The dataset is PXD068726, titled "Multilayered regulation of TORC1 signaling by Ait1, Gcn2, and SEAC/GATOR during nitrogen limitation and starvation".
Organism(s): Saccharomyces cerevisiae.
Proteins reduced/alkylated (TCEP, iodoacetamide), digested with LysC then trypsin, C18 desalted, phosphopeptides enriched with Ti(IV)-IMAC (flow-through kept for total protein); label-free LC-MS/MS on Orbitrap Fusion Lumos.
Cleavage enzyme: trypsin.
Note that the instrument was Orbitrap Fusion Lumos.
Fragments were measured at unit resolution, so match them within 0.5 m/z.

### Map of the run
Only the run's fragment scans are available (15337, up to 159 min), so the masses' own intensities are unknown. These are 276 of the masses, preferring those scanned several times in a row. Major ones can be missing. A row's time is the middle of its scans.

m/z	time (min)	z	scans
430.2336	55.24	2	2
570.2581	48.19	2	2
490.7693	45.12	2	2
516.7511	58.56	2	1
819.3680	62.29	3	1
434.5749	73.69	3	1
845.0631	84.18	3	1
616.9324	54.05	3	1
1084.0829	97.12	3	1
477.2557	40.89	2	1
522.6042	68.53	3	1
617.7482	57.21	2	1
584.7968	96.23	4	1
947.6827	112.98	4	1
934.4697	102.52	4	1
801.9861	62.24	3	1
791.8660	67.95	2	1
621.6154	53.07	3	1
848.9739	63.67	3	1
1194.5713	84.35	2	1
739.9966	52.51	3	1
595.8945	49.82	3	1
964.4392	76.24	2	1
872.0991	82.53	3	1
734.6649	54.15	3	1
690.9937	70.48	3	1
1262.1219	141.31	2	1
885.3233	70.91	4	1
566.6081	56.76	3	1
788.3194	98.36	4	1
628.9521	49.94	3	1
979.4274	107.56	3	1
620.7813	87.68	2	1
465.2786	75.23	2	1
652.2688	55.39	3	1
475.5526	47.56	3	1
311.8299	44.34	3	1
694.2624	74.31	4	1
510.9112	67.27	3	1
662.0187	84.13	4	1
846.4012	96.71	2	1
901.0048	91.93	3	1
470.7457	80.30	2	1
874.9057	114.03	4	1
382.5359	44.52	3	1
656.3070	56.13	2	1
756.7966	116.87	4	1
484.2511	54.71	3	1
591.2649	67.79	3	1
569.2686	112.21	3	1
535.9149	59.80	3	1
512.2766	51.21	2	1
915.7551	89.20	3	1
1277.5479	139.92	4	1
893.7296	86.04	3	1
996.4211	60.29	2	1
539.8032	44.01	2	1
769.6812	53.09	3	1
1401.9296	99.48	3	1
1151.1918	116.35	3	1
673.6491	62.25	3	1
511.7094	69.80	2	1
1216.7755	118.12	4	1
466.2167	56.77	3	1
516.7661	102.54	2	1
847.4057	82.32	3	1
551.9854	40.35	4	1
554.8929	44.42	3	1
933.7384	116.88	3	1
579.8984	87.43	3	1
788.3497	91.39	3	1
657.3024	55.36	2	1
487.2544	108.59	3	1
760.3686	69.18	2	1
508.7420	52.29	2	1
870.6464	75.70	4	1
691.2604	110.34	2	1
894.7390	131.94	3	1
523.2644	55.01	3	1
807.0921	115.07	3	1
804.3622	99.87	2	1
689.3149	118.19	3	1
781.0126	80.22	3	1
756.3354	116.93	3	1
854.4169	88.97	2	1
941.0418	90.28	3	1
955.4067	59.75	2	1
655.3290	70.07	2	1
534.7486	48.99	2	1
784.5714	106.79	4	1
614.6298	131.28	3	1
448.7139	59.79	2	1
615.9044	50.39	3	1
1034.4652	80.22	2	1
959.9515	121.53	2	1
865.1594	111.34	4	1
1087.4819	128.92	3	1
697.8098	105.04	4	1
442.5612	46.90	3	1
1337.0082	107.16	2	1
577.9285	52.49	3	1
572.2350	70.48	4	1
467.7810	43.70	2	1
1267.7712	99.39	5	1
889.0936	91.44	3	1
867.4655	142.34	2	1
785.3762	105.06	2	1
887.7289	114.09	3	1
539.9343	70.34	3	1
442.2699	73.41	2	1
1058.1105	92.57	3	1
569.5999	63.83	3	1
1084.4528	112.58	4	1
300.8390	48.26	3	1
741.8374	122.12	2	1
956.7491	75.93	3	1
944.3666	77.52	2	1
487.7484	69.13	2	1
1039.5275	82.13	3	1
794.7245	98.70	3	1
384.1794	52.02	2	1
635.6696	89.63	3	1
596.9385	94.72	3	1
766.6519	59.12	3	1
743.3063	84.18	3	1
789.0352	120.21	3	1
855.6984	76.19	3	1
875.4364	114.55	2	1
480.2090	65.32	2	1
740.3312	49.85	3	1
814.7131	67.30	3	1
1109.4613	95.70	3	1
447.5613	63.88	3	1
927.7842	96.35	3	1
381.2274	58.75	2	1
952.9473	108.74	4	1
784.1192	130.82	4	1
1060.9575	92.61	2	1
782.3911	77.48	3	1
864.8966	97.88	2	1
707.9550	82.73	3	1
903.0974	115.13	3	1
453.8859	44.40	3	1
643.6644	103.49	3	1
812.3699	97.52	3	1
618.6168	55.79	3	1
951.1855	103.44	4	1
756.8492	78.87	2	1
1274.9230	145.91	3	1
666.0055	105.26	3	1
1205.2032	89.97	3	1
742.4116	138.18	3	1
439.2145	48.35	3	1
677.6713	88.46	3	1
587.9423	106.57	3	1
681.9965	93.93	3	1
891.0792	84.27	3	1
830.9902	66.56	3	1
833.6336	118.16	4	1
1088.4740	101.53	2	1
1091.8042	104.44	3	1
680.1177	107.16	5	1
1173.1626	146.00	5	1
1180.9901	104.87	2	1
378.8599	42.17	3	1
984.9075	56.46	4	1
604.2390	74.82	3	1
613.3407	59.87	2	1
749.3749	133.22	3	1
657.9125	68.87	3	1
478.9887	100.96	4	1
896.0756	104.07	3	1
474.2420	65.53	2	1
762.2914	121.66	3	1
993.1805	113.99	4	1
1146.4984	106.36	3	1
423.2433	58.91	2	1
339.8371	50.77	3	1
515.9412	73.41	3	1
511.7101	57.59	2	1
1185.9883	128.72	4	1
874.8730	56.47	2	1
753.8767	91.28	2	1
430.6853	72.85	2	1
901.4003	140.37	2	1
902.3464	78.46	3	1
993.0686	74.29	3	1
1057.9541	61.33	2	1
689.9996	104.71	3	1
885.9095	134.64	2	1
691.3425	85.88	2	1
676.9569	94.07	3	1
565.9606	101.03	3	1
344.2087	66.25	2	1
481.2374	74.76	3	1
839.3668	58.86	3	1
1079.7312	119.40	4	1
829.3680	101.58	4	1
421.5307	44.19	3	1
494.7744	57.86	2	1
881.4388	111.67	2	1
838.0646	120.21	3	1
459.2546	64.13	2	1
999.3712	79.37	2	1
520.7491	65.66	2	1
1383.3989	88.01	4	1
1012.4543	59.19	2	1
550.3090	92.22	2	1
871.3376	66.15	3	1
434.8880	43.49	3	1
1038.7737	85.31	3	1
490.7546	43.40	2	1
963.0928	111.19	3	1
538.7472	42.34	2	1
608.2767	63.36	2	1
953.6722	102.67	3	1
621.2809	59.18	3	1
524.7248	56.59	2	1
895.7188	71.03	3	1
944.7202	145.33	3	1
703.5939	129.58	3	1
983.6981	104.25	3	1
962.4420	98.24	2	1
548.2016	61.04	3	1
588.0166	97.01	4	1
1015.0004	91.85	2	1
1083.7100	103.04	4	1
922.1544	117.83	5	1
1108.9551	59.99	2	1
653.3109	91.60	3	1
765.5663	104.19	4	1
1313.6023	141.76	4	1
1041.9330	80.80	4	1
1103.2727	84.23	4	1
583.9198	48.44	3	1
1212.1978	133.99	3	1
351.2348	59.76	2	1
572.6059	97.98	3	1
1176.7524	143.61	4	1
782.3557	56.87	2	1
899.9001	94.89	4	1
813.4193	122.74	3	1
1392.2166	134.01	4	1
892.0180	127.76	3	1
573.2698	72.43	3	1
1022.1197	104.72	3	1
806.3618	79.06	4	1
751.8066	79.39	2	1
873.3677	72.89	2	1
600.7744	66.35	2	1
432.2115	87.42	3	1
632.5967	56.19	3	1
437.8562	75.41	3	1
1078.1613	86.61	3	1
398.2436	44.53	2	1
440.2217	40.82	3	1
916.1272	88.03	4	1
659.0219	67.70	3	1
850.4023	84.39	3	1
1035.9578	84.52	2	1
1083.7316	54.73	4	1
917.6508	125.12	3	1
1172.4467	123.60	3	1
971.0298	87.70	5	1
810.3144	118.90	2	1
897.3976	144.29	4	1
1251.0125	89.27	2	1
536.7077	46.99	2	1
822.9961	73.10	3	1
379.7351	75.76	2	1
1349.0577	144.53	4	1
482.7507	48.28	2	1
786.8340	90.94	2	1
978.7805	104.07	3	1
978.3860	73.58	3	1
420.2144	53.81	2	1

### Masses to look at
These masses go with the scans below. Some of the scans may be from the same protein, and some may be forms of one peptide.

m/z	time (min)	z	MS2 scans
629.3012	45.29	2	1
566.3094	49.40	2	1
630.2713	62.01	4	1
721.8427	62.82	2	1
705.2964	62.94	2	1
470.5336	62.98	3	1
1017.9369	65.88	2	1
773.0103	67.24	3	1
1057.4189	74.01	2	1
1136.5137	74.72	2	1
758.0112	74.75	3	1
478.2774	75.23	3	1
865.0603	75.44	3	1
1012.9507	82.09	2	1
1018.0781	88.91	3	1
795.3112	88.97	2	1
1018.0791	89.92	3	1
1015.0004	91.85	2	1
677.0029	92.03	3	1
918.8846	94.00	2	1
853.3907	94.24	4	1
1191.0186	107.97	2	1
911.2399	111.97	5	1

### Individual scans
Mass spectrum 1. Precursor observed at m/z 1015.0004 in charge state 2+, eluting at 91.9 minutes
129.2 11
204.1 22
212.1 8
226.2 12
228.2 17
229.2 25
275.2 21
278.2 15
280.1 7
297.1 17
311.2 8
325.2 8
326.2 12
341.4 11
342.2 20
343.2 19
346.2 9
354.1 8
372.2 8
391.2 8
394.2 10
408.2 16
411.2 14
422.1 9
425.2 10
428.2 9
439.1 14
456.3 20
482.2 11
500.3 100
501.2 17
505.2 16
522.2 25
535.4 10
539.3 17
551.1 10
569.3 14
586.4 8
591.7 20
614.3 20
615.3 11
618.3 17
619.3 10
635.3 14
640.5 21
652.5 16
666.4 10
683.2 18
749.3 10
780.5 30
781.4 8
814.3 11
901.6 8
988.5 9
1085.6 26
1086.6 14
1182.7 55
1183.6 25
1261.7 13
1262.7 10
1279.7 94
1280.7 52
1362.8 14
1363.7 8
Assignments: y2 +GK = 204.1, y3 +A = 275.2, y4 +A = 346.2, y6 +PG = 500.3, y7 +N = 614.3, y11 = 988.5, y12 +P = 1085.6, y13 +P = 1182.7, y14 +P = 1279.7, y14^2 = 640.5, b2 +IN = 228.2, b3 +N = 342.2, b4 +N = 456.3, b5 +I = 569.3, y1-18 = 129.2, y6-18 = 482.2, y15-98 = 1362.8, b3-17 = 325.2, b4-17 = 439.1, b6-98 = 652.5, b7-98 = 749.3, a4 = 428.2, y6 iso1 = 501.2, y7 iso1 = 615.3, y12 iso1 = 1086.6, y13 iso1 = 1183.6, y14 iso1 = 1280.7, y15-98 iso1 = 1363.7
Rank 1: INNNIT(ph)PPPSSSLNPGAAGK
Certainty: 99%

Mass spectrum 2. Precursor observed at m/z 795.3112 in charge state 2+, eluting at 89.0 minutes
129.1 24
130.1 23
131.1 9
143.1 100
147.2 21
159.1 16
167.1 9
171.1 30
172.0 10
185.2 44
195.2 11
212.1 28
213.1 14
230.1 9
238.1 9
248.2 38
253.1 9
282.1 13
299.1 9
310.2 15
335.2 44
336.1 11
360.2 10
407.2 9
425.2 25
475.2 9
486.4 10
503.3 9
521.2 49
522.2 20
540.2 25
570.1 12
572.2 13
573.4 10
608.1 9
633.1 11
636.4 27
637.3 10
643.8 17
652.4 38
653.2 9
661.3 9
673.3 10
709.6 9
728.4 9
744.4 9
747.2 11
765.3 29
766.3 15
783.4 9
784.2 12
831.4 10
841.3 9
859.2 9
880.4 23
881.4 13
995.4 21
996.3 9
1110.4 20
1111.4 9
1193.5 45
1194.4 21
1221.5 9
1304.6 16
Assignments: y1 +K = 147.2, y2 +T = 248.2, y3 +S = 335.2, y4 +W = 521.2, y5 +D = 636.4, y6 +E = 765.3, y7 +D = 880.4, y8 +D = 995.4, y9 +D = 1110.4, b2 +GL = 171.1, b3 +Q = 299.1, y1-18 = 129.1, y2-18 = 230.1, y4-18 = 503.3, y10-98 = 1193.5, y11-98^2 = 661.3, b3-17 = 282.1, a2 = 143.1, immonium W = 159.1, y4 iso1 = 522.2, y5 iso1 = 637.3, y6 iso1 = 766.3, y7 iso1 = 881.4, y8 iso1 = 996.3, y9 iso1 = 1111.4, y10-98 iso1 = 1194.4
Rank 1: GLQT(ph)DDDEDWSTK
Certainty: 99%

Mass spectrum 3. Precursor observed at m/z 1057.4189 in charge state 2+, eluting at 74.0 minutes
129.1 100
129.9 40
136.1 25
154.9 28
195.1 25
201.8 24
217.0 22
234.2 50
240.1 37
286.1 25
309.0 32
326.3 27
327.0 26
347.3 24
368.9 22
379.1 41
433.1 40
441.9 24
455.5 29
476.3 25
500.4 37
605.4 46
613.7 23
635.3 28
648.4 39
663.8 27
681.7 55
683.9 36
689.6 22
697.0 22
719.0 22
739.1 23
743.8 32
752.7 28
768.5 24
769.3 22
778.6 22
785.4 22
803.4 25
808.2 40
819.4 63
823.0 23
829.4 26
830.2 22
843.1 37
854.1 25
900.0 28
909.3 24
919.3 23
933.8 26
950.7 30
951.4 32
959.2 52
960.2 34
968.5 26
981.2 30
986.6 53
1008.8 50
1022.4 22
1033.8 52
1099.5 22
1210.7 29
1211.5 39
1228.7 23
Assignments: y2 +SK = 234.2, y3 +L = 347.3, y4 +E = 476.3, y5 +E = 605.4, y10^2 = 648.4, b2 +ES = 217.0, b4 +SE = 433.1, b7 +KEE = 819.4, b9 +LS(ph) = 1099.5, y1-18 = 129.1, y11-98^2 = 663.8, b3-18 = 286.1, prec-98^2 = 1008.8
Rank 1: ESSEKEELS(ph)S(ph)ENEELSK
Certainty: 95%

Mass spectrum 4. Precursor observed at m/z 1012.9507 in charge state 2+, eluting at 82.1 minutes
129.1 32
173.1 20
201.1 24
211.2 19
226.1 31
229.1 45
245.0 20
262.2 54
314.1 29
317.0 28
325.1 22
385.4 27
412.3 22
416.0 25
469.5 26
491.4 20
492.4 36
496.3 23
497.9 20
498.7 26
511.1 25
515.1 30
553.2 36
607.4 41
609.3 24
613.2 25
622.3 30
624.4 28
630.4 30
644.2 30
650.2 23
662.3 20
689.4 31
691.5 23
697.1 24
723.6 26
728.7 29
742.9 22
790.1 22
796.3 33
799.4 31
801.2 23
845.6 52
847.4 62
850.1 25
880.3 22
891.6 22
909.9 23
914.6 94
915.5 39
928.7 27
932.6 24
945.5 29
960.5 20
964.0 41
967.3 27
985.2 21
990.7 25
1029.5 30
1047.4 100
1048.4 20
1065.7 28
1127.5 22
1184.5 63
Assignments: y2 +SR = 262.2, y4 +TE = 492.4, y5 +D = 607.4, y8 +GNS(ph) = 945.5, y12^2 = 691.5, b2 +ID = 229.1, b6 = 644.2, b8 +VH = 880.3, b9 +S = 967.3, y8-98 = 847.4, y9-98 = 960.5, y10-98 = 1047.4, y10-18 = 1127.5, y11-98 = 1184.5, b2-18 = 211.2, a2 = 201.1, prec-98^2 = 964.0, y10-98 iso1 = 1048.4
Rank 1: IDVSNDVHSLGNS(ph)DTESR
Certainty: 90%

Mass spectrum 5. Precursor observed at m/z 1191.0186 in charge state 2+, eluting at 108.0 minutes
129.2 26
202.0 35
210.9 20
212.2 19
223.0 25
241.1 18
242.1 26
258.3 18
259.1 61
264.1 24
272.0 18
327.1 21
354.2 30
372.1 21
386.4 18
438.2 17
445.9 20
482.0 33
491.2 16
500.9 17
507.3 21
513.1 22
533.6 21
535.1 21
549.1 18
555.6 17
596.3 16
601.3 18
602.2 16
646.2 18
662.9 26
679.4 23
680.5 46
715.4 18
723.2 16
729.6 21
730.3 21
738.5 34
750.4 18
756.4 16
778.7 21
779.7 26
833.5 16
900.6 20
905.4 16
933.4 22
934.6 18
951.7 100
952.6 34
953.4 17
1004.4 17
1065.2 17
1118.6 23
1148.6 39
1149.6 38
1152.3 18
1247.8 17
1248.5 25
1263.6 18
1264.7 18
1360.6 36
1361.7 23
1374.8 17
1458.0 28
Assignments: y6 = 680.5, y9 +PSS = 951.7, y10 +S(ph) = 1118.6, y14^2 = 778.7, b2 +NS = 202.0, b3 +G = 259.1, b4 +L = 372.1, y7-17 = 750.4, y11-98 = 1148.6, y13-98 = 1360.6, b3-18 = 241.1, b3-17 = 242.1, b4-18 = 354.2, b6-17 = 646.2, b11 or y12-98 = 1263.6, y9 iso1 = 952.6
Rank 1: NSGLQYYPPDQS(ph)PSSSFSSPR
Certainty: 90%

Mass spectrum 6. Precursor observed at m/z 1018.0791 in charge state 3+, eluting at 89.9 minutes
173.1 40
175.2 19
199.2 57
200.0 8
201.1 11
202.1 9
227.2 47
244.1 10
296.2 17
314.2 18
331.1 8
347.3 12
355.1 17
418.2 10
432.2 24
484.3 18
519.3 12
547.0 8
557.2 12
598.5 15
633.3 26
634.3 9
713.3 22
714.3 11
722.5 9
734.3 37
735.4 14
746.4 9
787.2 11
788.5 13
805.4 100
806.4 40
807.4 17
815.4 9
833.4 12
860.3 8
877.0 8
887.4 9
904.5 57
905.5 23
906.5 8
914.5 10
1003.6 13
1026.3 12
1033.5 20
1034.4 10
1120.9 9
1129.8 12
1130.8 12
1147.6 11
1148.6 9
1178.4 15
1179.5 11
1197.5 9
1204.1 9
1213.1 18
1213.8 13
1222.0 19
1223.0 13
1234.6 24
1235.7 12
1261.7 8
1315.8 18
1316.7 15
Assignments: y1 +R = 175.2, y3 +AT = 347.3, y4 +A = 418.2, y5 +T = 519.3, y6 +N = 633.3, y7 +T = 734.3, y8 +A = 805.4, y9 +V = 904.5, y10 +E = 1033.5, y11 +N = 1147.6, y12 +S = 1234.6, b2 +TV = 201.1, y9-17 = 887.4, a2 = 173.1, y6 iso1 = 634.3, y7 iso1 = 735.4, y8 iso1 = 806.4, y9 iso1 = 905.5, y10 iso1 = 1034.4, y11 iso1 = 1148.6, y12 iso1 = 1235.7
Rank 1: TVPEQENDES(ph)DTS(ph)PESNEVATNTAATR
Certainty: 30%
Other contenders: T(ph)VPEQENDESDTS(ph)PESNEVATNTAATR (confidence 25%); TVPEQENDESDT(ph)S(ph)PESNEVATNTAATR (confidence 20%)

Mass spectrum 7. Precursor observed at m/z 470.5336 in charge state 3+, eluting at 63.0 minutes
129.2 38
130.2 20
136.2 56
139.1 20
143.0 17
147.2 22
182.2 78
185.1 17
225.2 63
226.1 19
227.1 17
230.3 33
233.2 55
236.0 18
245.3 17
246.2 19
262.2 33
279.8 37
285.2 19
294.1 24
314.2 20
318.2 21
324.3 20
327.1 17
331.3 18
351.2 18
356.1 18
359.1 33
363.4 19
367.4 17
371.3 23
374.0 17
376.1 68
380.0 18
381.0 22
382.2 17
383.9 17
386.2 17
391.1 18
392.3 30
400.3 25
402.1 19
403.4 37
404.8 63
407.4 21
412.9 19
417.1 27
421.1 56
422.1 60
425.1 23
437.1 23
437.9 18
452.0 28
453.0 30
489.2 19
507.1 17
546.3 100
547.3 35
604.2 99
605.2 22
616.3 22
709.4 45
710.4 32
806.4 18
Assignments: y1 +K = 147.2, y2 +D = 262.2, y3 +N = 376.1, y5 +GI = 546.3, y6 +Y = 709.4, y7 +P = 806.4, b2 +HS = 225.2, b3 +S(ph) = 392.3, b4 +P = 489.2, b5 +D = 604.2, b6^2 +P = 351.2, b3-98 = 294.1, b7-98^2 = 383.9, b4^2 or y4^2 = 245.3, immonium Y = 136.2, y5 iso1 = 547.3, b5 iso1 = 605.2
Rank 1: HSS(ph)PDPYGINDK
Certainty: 85%
Other contenders: HS(ph)SPDPYGINDK (confidence 15%)

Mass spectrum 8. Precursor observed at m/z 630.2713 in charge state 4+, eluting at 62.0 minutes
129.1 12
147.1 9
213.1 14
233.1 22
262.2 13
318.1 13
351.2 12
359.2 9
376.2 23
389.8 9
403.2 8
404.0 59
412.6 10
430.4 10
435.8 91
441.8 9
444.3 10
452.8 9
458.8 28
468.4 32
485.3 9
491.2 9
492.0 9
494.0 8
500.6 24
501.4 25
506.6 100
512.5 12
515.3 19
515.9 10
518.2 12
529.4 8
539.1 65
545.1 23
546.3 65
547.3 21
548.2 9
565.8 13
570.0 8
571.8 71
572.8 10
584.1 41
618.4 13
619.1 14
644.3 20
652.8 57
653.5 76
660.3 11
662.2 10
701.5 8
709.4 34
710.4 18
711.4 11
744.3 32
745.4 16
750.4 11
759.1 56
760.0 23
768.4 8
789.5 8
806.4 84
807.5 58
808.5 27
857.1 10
Against scan 7, the neutral mass is about 1108.48 Da heavier. The peaks in common include that scan's y1, y2, y3, y5, y6 and y7.
Assignments: y1 +K = 147.1, y2 +D = 262.2, y3 +N = 376.2, y5 +GI = 546.3, y6 +Y = 709.4, y7 +P = 806.4, y7^2 = 404.0, b4 = 444.3, b5 +G = 501.4, b7 +QD = 744.3, b9^2 +ER = 515.3, b10^2 +H = 584.1, b14^2 = 857.1, b14^3 = 571.8, y3-17 = 359.2, b11-98^2 = 618.4, a1 or y1-18 = 129.1, b13-98^2 or y19^3 = 750.4, y5 iso1 = 547.3, y6 iso1 = 710.4
Rank 1: RISSGQDERHS(ph)S(ph)PDPYGINDK
Certainty: 98%

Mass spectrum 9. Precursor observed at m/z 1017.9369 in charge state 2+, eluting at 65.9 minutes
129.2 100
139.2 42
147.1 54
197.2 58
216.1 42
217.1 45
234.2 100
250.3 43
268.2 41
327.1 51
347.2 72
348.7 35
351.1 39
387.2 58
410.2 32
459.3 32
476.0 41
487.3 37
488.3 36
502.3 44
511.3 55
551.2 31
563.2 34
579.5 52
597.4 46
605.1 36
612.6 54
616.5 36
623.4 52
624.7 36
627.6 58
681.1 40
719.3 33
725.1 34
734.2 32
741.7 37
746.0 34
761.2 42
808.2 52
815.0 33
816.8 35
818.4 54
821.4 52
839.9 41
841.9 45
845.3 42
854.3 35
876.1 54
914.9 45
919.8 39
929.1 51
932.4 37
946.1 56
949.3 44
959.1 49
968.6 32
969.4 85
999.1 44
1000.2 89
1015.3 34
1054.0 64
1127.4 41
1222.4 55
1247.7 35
Assignments: y1 +K = 147.1, y2 +S = 234.2, y3 +L = 347.2, y5 +EE = 605.1, y6 +N = 719.3, y8 +S(ph)E = 1015.3, b2 +ES = 217.1, b8 = 932.4, prec-98^2 = 968.6
Rank 1: ESSEKEELSS(ph)ENEELSK selected as M+1
Certainty: 55%
Other contenders: ESSEKEELS(ph)SENEELSK selected as M+1 (confidence 40%)

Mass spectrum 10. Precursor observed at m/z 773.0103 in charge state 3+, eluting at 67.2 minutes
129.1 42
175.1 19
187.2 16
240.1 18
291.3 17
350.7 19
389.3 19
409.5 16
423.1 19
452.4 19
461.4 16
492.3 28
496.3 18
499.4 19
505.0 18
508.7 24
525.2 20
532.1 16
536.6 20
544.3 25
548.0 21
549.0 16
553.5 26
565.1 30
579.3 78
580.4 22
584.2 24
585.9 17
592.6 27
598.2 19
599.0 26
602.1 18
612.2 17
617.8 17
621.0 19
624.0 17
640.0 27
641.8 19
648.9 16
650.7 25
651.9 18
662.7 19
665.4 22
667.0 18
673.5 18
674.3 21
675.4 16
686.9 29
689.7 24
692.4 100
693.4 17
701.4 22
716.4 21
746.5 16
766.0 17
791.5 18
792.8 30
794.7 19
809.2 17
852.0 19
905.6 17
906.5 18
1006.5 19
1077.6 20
Assignments: y3 +GSK = 291.3, y5 +NS = 492.3, y6 +S = 579.3, y7 +L = 692.4, y8 +V = 791.5, y9 +N = 905.6, y10 +T = 1006.5, y11 +A = 1077.6, b2 +VS = 187.2, b5 +S(ph)GN = 525.2, b9^2 = 499.4, b11^2 +NE = 621.0, y1-18 = 129.1, y6 iso1 = 580.4, y7 iso1 = 693.4
Rank 1: VSS(ph)GNDKNDNEATNVLSNSGSK
Certainty: 80%
Other contenders: VS(ph)SGNDKNDNEATNVLSNSGSK (confidence 15%)

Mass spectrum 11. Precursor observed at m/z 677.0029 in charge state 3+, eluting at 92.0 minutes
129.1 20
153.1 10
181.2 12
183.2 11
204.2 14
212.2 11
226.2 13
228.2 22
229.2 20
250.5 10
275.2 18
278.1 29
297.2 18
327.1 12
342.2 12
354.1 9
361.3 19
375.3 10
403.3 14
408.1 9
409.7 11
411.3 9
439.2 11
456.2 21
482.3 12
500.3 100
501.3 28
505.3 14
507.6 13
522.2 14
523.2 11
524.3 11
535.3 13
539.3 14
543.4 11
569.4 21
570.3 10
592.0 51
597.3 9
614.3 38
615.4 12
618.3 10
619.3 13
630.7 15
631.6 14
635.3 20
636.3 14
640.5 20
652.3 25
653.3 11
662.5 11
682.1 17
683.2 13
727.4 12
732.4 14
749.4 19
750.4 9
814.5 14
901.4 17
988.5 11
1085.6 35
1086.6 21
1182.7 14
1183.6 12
Same neutral mass as scan 1, in a different charge state and at about the same time. Shared peaks include that scan's y2, y3, y6, y7, y11, y12, y13 and y14^2.
Assignments: y2 +GK = 204.2, y3 +A = 275.2, y5 +GA = 403.3, y6 +P = 500.3, y7 +N = 614.3, y8 +L = 727.4, y9 +S = 814.5, y11 +SS = 988.5, y12 +P = 1085.6, y12^2 = 543.4, y13 +P = 1182.7, y13^2 = 592.0, y14^2 +P = 640.5, b2 +IN = 228.2, b3 +N = 342.2, b4 +N = 456.2, b5 +I = 569.4, y1-18 = 129.1, y6-18 = 482.3, y7-17 = 597.3, y15-98^2 = 682.1, b4-17 = 439.2, b7-98 = 749.4, y18^2 or y10 = 901.4, y6 iso1 = 501.3, b5 iso1 = 570.3, y7 iso1 = 615.4, y12 iso1 = 1086.6, y13 iso1 = 1183.6
Rank 1: INNNIT(ph)PPPSSSLNPGAAGK
Certainty: 99%

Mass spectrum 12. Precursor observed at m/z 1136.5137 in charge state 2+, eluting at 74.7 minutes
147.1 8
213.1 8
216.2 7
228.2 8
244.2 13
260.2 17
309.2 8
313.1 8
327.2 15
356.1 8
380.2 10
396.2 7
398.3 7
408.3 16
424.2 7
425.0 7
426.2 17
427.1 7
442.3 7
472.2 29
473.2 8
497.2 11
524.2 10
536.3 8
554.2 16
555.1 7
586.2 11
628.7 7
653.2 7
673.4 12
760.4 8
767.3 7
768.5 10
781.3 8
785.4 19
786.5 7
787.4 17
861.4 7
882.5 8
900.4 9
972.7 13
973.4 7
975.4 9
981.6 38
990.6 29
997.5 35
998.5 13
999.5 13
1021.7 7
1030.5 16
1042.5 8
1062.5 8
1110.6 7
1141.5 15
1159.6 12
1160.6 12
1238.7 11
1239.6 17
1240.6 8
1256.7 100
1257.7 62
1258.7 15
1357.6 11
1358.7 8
Assignments: y1 +K = 147.1, y2 +I = 260.2, y4 +PD = 472.2, y5 +N = 586.2, y6 +S = 673.4, y7 +S = 760.4, y8 +T = 861.4, y9 +N = 975.4, y10 +S = 1062.5, y11 +P = 1159.6, y12 +P = 1256.7, y13 +T = 1357.6, b3 +S(ph)ST = 356.1, y11-18 = 1141.5, y12-18 = 1238.7, y12-17 = 1239.6, b4-18 = 425.0, b5-18 = 524.2, b6-17 = 653.2, b10-17 = 999.5, y4 iso1 = 473.2, y12-17 iso1 = 1240.6, y12 iso1 = 1257.7, y13 iso1 = 1358.7
Rank 1: S(ph)STSVQSSATPPSNTSSNPDIK
Certainty: 70%
Other contenders: SS(ph)TSVQSSATPPSNTSSNPDIK (confidence 20%); SST(ph)SVQSSATPPSNTSSNPDIK (confidence 10%)

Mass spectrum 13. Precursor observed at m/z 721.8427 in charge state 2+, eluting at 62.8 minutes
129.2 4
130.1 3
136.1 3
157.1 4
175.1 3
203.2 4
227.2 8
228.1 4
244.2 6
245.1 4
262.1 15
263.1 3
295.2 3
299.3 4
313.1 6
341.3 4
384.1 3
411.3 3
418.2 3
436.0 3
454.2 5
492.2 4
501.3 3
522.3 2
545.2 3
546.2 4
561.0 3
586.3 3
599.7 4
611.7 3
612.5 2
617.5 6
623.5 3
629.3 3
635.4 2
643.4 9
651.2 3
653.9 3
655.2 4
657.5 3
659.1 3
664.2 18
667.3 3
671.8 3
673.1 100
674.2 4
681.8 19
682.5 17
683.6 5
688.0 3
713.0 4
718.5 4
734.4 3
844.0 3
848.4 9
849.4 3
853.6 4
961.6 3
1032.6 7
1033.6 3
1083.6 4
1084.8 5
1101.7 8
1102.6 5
Assignments: y1 +R = 175.1, y2 +S = 262.1, y4 +TE = 492.2, y6 +IE = 734.4, y7 +N = 848.4, y8 +I = 961.6, y9 +A = 1032.6, b3 +SRS(ph) = 411.3, y10-98 = 1101.7, b2-17 = 227.2, b3-98 = 313.1, b4-98 = 384.1, b8-98 = 853.6, b10-98 = 1083.6, a4 = 454.2, prec-98^2 = 673.1, y7 iso1 = 849.4, y9 iso1 = 1033.6, y10-98 iso1 = 1102.6
Rank 1: SRS(ph)AINIETESR
Certainty: 95%

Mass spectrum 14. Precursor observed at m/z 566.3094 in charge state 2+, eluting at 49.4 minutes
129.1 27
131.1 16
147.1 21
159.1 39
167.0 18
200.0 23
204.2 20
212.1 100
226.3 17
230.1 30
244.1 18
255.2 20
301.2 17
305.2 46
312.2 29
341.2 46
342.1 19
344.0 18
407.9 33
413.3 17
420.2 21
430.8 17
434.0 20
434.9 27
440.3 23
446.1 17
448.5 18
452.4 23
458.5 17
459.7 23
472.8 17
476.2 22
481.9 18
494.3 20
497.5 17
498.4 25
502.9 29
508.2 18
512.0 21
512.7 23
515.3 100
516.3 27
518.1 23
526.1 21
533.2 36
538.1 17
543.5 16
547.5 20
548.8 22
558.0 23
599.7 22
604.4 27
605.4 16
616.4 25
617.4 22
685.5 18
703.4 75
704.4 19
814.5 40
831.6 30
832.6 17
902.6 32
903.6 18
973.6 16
Assignments: y5 = 533.2, y6 +A = 604.4, b4 = 413.3, y3-18 = 341.2, a2 = 159.1
Rank 1: (ac)-SGIIDASSALR
Certainty: 40%
Other contenders: FRSHASGNKK (confidence 10%)

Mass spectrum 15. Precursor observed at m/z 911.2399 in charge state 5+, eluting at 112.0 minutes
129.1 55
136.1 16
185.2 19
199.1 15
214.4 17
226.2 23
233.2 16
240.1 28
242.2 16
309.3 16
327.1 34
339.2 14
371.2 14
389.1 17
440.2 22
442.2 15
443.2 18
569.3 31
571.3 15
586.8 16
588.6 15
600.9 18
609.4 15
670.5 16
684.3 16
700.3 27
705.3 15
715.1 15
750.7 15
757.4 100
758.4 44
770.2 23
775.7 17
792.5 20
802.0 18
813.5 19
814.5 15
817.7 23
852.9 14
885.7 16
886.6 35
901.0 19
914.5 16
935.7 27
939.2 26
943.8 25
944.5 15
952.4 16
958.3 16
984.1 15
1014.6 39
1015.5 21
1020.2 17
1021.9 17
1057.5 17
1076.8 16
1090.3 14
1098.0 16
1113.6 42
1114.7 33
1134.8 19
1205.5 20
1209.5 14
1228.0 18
Assignments: y7 = 757.4, y9 +EK = 1014.6, y10 +V = 1113.6, b2 +TP = 199.1, b3 +Q = 327.1, b4 +L = 440.2, b6 +FI = 700.3, b10^2 = 571.3, y4-18 = 442.2, b5-18 = 569.3, y4-17 or y8^2 = 443.2, y7 iso1 = 758.4, y9 iso1 = 1015.5, y10 iso1 = 1114.7
Rank 1: TPQLFIPESKEIEEDNS(ph)DNDKGVDENETAIVEKPSLVGER selected as M+1
Certainty: 30%
Other contenders: TPQLFIPES(ph)KEIEEDNSDNDKGVDENETAIVEKPSLVGER selected as M+1 (confidence 25%); TPQLFIPESKEIEEDNSDNDKGVDENET(ph)AIVEKPSLVGER selected as M+1 (confidence 20%); TPQLFIPESKEIEEDNS(ph)DNDKGVDEN(deam)ETAIVEKPSLVGER (confidence 5%)

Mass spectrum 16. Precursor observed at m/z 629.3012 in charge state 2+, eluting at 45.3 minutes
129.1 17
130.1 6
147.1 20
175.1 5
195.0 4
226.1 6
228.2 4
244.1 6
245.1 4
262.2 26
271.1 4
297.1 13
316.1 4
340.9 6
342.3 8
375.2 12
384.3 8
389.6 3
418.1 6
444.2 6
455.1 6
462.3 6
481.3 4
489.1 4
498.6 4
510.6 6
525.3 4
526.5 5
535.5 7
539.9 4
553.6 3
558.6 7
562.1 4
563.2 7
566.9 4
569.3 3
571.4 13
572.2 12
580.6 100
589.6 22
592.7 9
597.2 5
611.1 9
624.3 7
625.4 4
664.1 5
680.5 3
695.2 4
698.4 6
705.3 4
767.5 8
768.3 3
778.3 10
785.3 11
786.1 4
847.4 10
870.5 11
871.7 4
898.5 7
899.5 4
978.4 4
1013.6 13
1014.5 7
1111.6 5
Assignments: y1 +K = 147.1, y2 +D = 262.2, y3 +I = 375.2, y4 +S = 462.3, y5 +T = 563.2, y7 +AA = 705.3, b2 +RA = 228.2, b6 = 624.3, b7 +A = 695.2, b11 = 1111.6, y2-18 = 244.1, y4-18 = 444.2, b3-98 = 297.1, b4-98 = 384.3, b5-98 = 455.1, b7-98 = 597.2, b8-98 = 698.4, b8-18 = 778.3, b9-98 = 785.3, b10-98 = 898.5, b10-18 = 978.4, b11-98 = 1013.6, a5 = 525.3, a1 or y1-18 = 129.1, prec-98^2 = 580.6, b9-98 iso1 = 786.1, b10-98 iso1 = 899.5, b11-98 iso1 = 1014.5
Rank 1: RAS(ph)SAAATSIDK
Certainty: 75%
Other contenders: RASS(ph)AAATSIDK (confidence 25%)

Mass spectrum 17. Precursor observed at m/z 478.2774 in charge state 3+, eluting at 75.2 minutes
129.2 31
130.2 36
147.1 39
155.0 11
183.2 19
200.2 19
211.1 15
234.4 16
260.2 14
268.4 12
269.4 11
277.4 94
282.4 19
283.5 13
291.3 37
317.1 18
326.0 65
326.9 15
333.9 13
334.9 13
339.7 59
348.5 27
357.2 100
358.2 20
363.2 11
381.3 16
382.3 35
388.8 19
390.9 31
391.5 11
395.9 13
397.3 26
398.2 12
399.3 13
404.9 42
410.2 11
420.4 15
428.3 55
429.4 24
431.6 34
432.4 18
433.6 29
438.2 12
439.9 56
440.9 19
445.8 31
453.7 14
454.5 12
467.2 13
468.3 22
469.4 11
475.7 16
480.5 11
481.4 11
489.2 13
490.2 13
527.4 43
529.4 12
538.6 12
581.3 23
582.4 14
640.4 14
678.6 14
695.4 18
Assignments: y1 +K = 147.1, y2 +L = 260.2, y3 +P = 357.2, y4 +A = 428.3, y5 +V = 527.4, y6 +I = 640.4, b3 +RKN = 399.3, b3^2 = 200.2, b6^2 +S(ph)LN = 397.3, b7^2 +I = 453.7, b4-98 = 468.3, b5-98 = 581.3, b5-98^2 = 291.3, b6-98 = 695.4, b6-98^2 = 348.5, b7-98^2 = 404.9, a1 or y1-18 = 129.2, b10-98^2 or b9^2 = 538.6, prec-98^3 = 445.8, y3 iso1 = 358.2
Rank 1: RKNS(ph)LNIVAPLK
Certainty: 99%

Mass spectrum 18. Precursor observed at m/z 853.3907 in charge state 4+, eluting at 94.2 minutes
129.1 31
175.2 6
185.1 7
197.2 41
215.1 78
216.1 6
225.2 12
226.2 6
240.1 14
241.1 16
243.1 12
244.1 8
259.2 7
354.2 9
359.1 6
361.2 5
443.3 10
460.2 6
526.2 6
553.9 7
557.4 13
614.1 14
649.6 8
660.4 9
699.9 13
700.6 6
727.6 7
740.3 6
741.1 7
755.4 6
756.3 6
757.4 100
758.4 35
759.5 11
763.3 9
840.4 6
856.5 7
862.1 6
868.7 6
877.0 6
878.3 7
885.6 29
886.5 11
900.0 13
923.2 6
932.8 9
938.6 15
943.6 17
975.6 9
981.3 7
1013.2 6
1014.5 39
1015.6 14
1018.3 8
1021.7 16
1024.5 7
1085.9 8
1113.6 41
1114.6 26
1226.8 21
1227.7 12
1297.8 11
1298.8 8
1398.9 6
Assignments: y1 +R = 175.2, y3 +GE = 361.2, y4 +V = 460.2, y6 +SL = 660.4, y7 +P = 757.4, y8 +K = 885.6, y9 +E = 1014.5, y10 +V = 1113.6, y10^2 = 557.4, y11 +I = 1226.8, y11^2 = 614.1, y12 +A = 1297.8, y12^2 = 649.6, y13 +T = 1398.9, y13^2 = 699.9, y17^2 = 943.6, y19^2 +GV = 1021.7, y20^2 +K = 1085.9, y25^3 = 932.8, b2 +EI = 243.1, b13^2 = 763.3, b2-18 = 225.2, b3-18 = 354.2, a2 = 215.1, y4-17 or y8^2 = 443.3, y7 iso1 = 758.4, y8 iso1 = 886.5, y9 iso1 = 1015.6, y10 iso1 = 1114.6, y11 iso1 = 1227.7, y12 iso1 = 1298.8
Rank 1: EIEEDNS(ph)DNDKGVDENETAIVEKPSLVGER
Certainty: 99%

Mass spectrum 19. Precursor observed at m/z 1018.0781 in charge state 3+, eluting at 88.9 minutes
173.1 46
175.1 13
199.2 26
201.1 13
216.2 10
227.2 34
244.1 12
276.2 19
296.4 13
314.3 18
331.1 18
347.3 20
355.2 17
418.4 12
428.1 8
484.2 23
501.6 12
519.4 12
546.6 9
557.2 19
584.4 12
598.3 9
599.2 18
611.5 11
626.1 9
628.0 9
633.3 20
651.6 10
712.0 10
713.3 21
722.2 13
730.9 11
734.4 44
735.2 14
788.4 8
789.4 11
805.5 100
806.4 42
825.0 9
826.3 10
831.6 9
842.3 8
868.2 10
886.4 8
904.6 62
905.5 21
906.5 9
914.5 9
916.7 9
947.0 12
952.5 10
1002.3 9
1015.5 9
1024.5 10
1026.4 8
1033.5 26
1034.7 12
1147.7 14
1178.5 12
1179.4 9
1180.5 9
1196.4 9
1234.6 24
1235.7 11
Assignments: y1 +R = 175.1, y2 +T = 276.2, y3 +A = 347.3, y4 +A = 418.4, y5 +T = 519.4, y6 +N = 633.3, y7 +T = 734.4, y8 +A = 805.5, y9 +V = 904.6, y10 +E = 1033.5, y11 +N = 1147.7, y12 +S = 1234.6, y14^2 +PE = 730.9, b2 +TV = 201.1, b9-18 = 1024.5, a2 = 173.1, y8 iso1 = 806.4, y9 iso1 = 905.5, y10 iso1 = 1034.7, y12 iso1 = 1235.7
Rank 1: TVPEQENDES(ph)DTS(ph)PESNEVATNTAATR
Certainty: 40%
Other contenders: TVPEQENDESDT(ph)S(ph)PESNEVATNTAATR (confidence 25%); T(ph)VPEQENDESDTS(ph)PESNEVATNTAATR (confidence 15%); T(ph)VPEQENDES(ph)DTSPESNEVATNTAATR (confidence 5%)

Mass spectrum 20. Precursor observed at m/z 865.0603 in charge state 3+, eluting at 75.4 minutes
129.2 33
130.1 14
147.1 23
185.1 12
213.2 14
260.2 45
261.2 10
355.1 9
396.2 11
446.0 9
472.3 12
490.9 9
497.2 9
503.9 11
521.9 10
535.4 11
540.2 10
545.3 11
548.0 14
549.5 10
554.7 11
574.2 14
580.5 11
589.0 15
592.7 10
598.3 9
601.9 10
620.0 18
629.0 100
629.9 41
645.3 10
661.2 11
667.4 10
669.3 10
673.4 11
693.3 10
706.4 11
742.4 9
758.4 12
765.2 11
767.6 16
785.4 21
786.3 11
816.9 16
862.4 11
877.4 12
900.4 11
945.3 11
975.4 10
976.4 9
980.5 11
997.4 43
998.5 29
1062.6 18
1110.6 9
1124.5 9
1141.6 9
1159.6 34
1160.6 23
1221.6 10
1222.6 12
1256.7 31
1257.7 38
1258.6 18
Assignments: y1 +K = 147.1, y2 +I = 260.2, y4 +PD = 472.3, y6 +SN = 673.4, y9 +NTS = 975.4, y10 +S = 1062.6, y11 +P = 1159.6, y11^2 = 580.5, y12 +P = 1256.7, y12^2 = 629.0, y1-18 = 129.2, y11-18 = 1141.6, b9-18 = 980.5, b12^2 or b13-98^2 = 669.3, y11 iso1 = 1160.6
Rank 1: IKS(ph)STSVQSSAT(ph)PPSNTSSNPDIK
Certainty: 5%
Other contenders: IKSS(ph)TSVQSSAT(ph)PPSNTSSNPDIK (confidence 5%); IKS(ph)STS(ph)VQSSATPPSNTSSNPDIK (confidence 5%); IKSS(ph)TS(ph)VQSSATPPSNTSSNPDIK (confidence 5%)

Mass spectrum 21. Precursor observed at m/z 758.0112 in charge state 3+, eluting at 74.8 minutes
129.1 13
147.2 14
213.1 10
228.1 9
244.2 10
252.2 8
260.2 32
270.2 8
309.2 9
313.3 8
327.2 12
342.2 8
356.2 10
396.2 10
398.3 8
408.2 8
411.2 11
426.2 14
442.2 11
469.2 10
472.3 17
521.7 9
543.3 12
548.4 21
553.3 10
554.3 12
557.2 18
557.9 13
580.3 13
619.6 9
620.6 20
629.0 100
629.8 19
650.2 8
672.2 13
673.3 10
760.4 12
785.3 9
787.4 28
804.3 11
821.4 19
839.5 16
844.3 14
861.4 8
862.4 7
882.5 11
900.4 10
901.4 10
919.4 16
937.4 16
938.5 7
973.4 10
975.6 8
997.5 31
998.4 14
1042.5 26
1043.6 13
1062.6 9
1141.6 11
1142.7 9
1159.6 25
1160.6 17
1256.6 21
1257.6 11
Assignments: y1 +K = 147.2, y2 +I = 260.2, y4 +PD = 472.3, y6 +SN = 673.3, y7 +S = 760.4, y8 +T = 861.4, y9 +N = 975.6, y10 +S = 1062.6, y11 +P = 1159.6, y11^2 = 580.3, y12 +P = 1256.6, y12^2 = 629.0, b8 = 844.3, y1-18 = 129.1, y11-18 = 1141.6, b11-18^2 = 548.4, b19-98^2 = 900.4, y11-18 iso1 = 1142.7, y11 iso1 = 1160.6, y12 iso1 = 1257.6
Rank 1: SSTS(ph)VQSSATPPSNTSSNPDIK
Certainty: 40%
Other contenders: SSTSVQS(ph)SATPPSNTSSNPDIK (confidence 15%); S(ph)STSVQSSATPPSNTSSNPDIK (confidence 15%); SSTSVQSS(ph)ATPPSNTSSNPDIK (confidence 10%)

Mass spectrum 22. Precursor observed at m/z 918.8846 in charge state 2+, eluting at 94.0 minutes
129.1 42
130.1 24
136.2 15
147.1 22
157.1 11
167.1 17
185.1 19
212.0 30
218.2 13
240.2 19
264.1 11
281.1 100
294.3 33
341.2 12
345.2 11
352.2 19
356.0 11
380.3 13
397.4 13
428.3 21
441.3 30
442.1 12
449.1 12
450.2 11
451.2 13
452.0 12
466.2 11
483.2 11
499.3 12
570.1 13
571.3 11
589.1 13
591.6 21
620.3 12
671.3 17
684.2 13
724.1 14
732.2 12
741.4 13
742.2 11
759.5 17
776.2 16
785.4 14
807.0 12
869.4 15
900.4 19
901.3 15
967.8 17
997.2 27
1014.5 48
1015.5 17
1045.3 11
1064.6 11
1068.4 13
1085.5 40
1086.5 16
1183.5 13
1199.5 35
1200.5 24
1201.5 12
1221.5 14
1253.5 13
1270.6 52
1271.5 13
Assignments: y1 +K = 147.1, y2 +F = 294.3, y3 +F = 441.3, y5 +TE = 671.3, y6 +N = 785.4, y7 +D = 900.4, y8 +N = 1014.5, y9 +A = 1085.5, y10 +N = 1199.5, y11 +A = 1270.6, y13^2 +PN = 741.4, b3 +STS(ph) = 356.0, y1-18 = 129.1, b11-98 or y9-17 = 1068.4, y3 iso1 = 442.1, y8 iso1 = 1015.5, y9 iso1 = 1086.5, y10 iso1 = 1200.5, y11 iso1 = 1271.5
Rank 1: STS(ph)PNANANDNTEFFK
Certainty: 75%
Other contenders: ST(ph)SPNANANDNTEFFK (confidence 15%); S(ph)TSPNANANDNTEFFK (confidence 10%)

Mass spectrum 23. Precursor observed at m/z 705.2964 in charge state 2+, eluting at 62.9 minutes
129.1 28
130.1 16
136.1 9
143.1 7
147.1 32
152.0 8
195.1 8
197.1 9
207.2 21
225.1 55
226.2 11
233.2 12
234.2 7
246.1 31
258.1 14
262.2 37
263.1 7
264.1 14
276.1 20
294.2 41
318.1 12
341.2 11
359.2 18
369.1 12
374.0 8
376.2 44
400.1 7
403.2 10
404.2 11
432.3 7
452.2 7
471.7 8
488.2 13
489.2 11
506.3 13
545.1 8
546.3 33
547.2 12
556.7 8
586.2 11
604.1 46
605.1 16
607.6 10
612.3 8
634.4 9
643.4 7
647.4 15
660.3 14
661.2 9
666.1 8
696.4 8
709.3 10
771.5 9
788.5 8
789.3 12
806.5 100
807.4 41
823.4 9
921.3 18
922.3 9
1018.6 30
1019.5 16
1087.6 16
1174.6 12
Same neutral mass as scan 7, at another charge and at about the same time. Shared peaks include that scan's b2, b5, y1, y2, y3, y5, y6 and y7.
Assignments: y1 +K = 147.1, y2 +D = 262.2, y3 +N = 376.2, y5 +GI = 546.3, y6 +Y = 709.3, y7 +P = 806.5, y9 +PD = 1018.6, b2 +HS = 225.1, b5 +S(ph)PD = 604.1, b8 +PYG = 921.3, y1-18 = 129.1, y3-17 = 359.2, y10-98 = 1087.6, y11-98 = 1174.6, b2-18 = 207.2, b3-98 = 294.2, b3-18 = 374.0, b5-98 = 506.3, b5-18 = 586.2, b8-98 = 823.4, a2 = 197.1, b4 or y4 = 489.2, prec-18^2 = 696.4, immonium Y = 136.1, y5 iso1 = 547.2, b5 iso1 = 605.1, y7 iso1 = 807.4, b8 iso1 = 922.3, y9 iso1 = 1019.5
Rank 1: HSS(ph)PDPYGINDK
Certainty: 98%

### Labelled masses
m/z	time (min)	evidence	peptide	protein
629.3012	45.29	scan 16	RAS(ph)SAAATSIDK (site uncertain)	PAH1
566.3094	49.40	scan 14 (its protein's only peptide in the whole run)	(ac)-SGIIDASSALR (only a guess)	CDC11, if the peptide is right (rests on one peptide)
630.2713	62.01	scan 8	RISSGQDERHS(ph)S(ph)PDPYGINDK	MPP10
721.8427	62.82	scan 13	SRS(ph)AINIETESR	VID30
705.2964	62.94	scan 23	HSS(ph)PDPYGINDK	MPP10
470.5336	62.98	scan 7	HSS(ph)PDPYGINDK (site uncertain)	MPP10
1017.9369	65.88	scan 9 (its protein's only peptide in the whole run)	ESSEKEELSS(ph)ENEELSK selected as M+1 (site uncertain)	TGS1 (rests on one peptide)
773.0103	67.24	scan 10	VSS(ph)GNDKNDNEATNVLSNSGSK (site uncertain)	VID30
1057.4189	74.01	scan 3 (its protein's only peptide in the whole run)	ESSEKEELS(ph)S(ph)ENEELSK	TGS1 (rests on one peptide)
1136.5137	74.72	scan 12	S(ph)STSVQSSATPPSNTSSNPDIK (site uncertain)	GAT1
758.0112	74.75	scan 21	SSTS(ph)VQSSATPPSNTSSNPDIK (only a guess)	GAT1, if the peptide is right
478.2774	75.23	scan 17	RKNS(ph)LNIVAPLK	GAT1
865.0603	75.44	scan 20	IKS(ph)STSVQSSAT(ph)PPSNTSSNPDIK (only a guess)	GAT1, if the peptide is right
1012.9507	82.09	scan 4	IDVSNDVHSLGNS(ph)DTESR	-
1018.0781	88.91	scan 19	TVPEQENDES(ph)DTS(ph)PESNEVATNTAATR (site uncertain)	UTP22
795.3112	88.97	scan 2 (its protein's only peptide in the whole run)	GLQT(ph)DDDEDWSTK	JJJ1 (rests on one peptide)
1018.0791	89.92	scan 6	TVPEQENDES(ph)DTS(ph)PESNEVATNTAATR (only a guess)	UTP22, if the peptide is right
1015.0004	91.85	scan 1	INNNIT(ph)PPPSSSLNPGAAGK	GAT1
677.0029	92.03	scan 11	INNNIT(ph)PPPSSSLNPGAAGK	GAT1
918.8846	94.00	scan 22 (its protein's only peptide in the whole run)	STS(ph)PNANANDNTEFFK (site uncertain)	GDE1 (rests on one peptide)
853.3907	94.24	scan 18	EIEEDNS(ph)DNDKGVDENETAIVEKPSLVGER	BDP1
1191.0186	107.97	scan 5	NSGLQYYPPDQS(ph)PSSSFSSPR	VID30
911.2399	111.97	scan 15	TPQLFIPESKEIEEDNS(ph)DNDKGVDENETAIVEKPSLVGER selected as M+1 (modification uncertain)	BDP1

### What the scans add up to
- Scans 1, 11, 12 and 17: 3 peptides of Transcriptional regulatory protein GAT1 (GAT1, P43574). These scans cover residues 288-309, 364-383 and 396-407 of its 510 residues. Scans 20 and 21 may belong here too.
- Scans 5, 10 and 13: 3 peptides of GID complex subunit 1 (VID30, P53076). These scans cover residues 246-257 and 266-308 of its 958 residues.
- Scans 7, 8 and 23: 2 peptides of U3 small nucleolar RNA-associated protein MPP10 (MPP10, P47083). These scans cover residues 166-186 of its 593 residues.
- Scans 15 and 18: 2 peptides of Transcription factor TFIIIB component B'' (BDP1, P46678). These scans cover residues 33-72 of its 594 residues.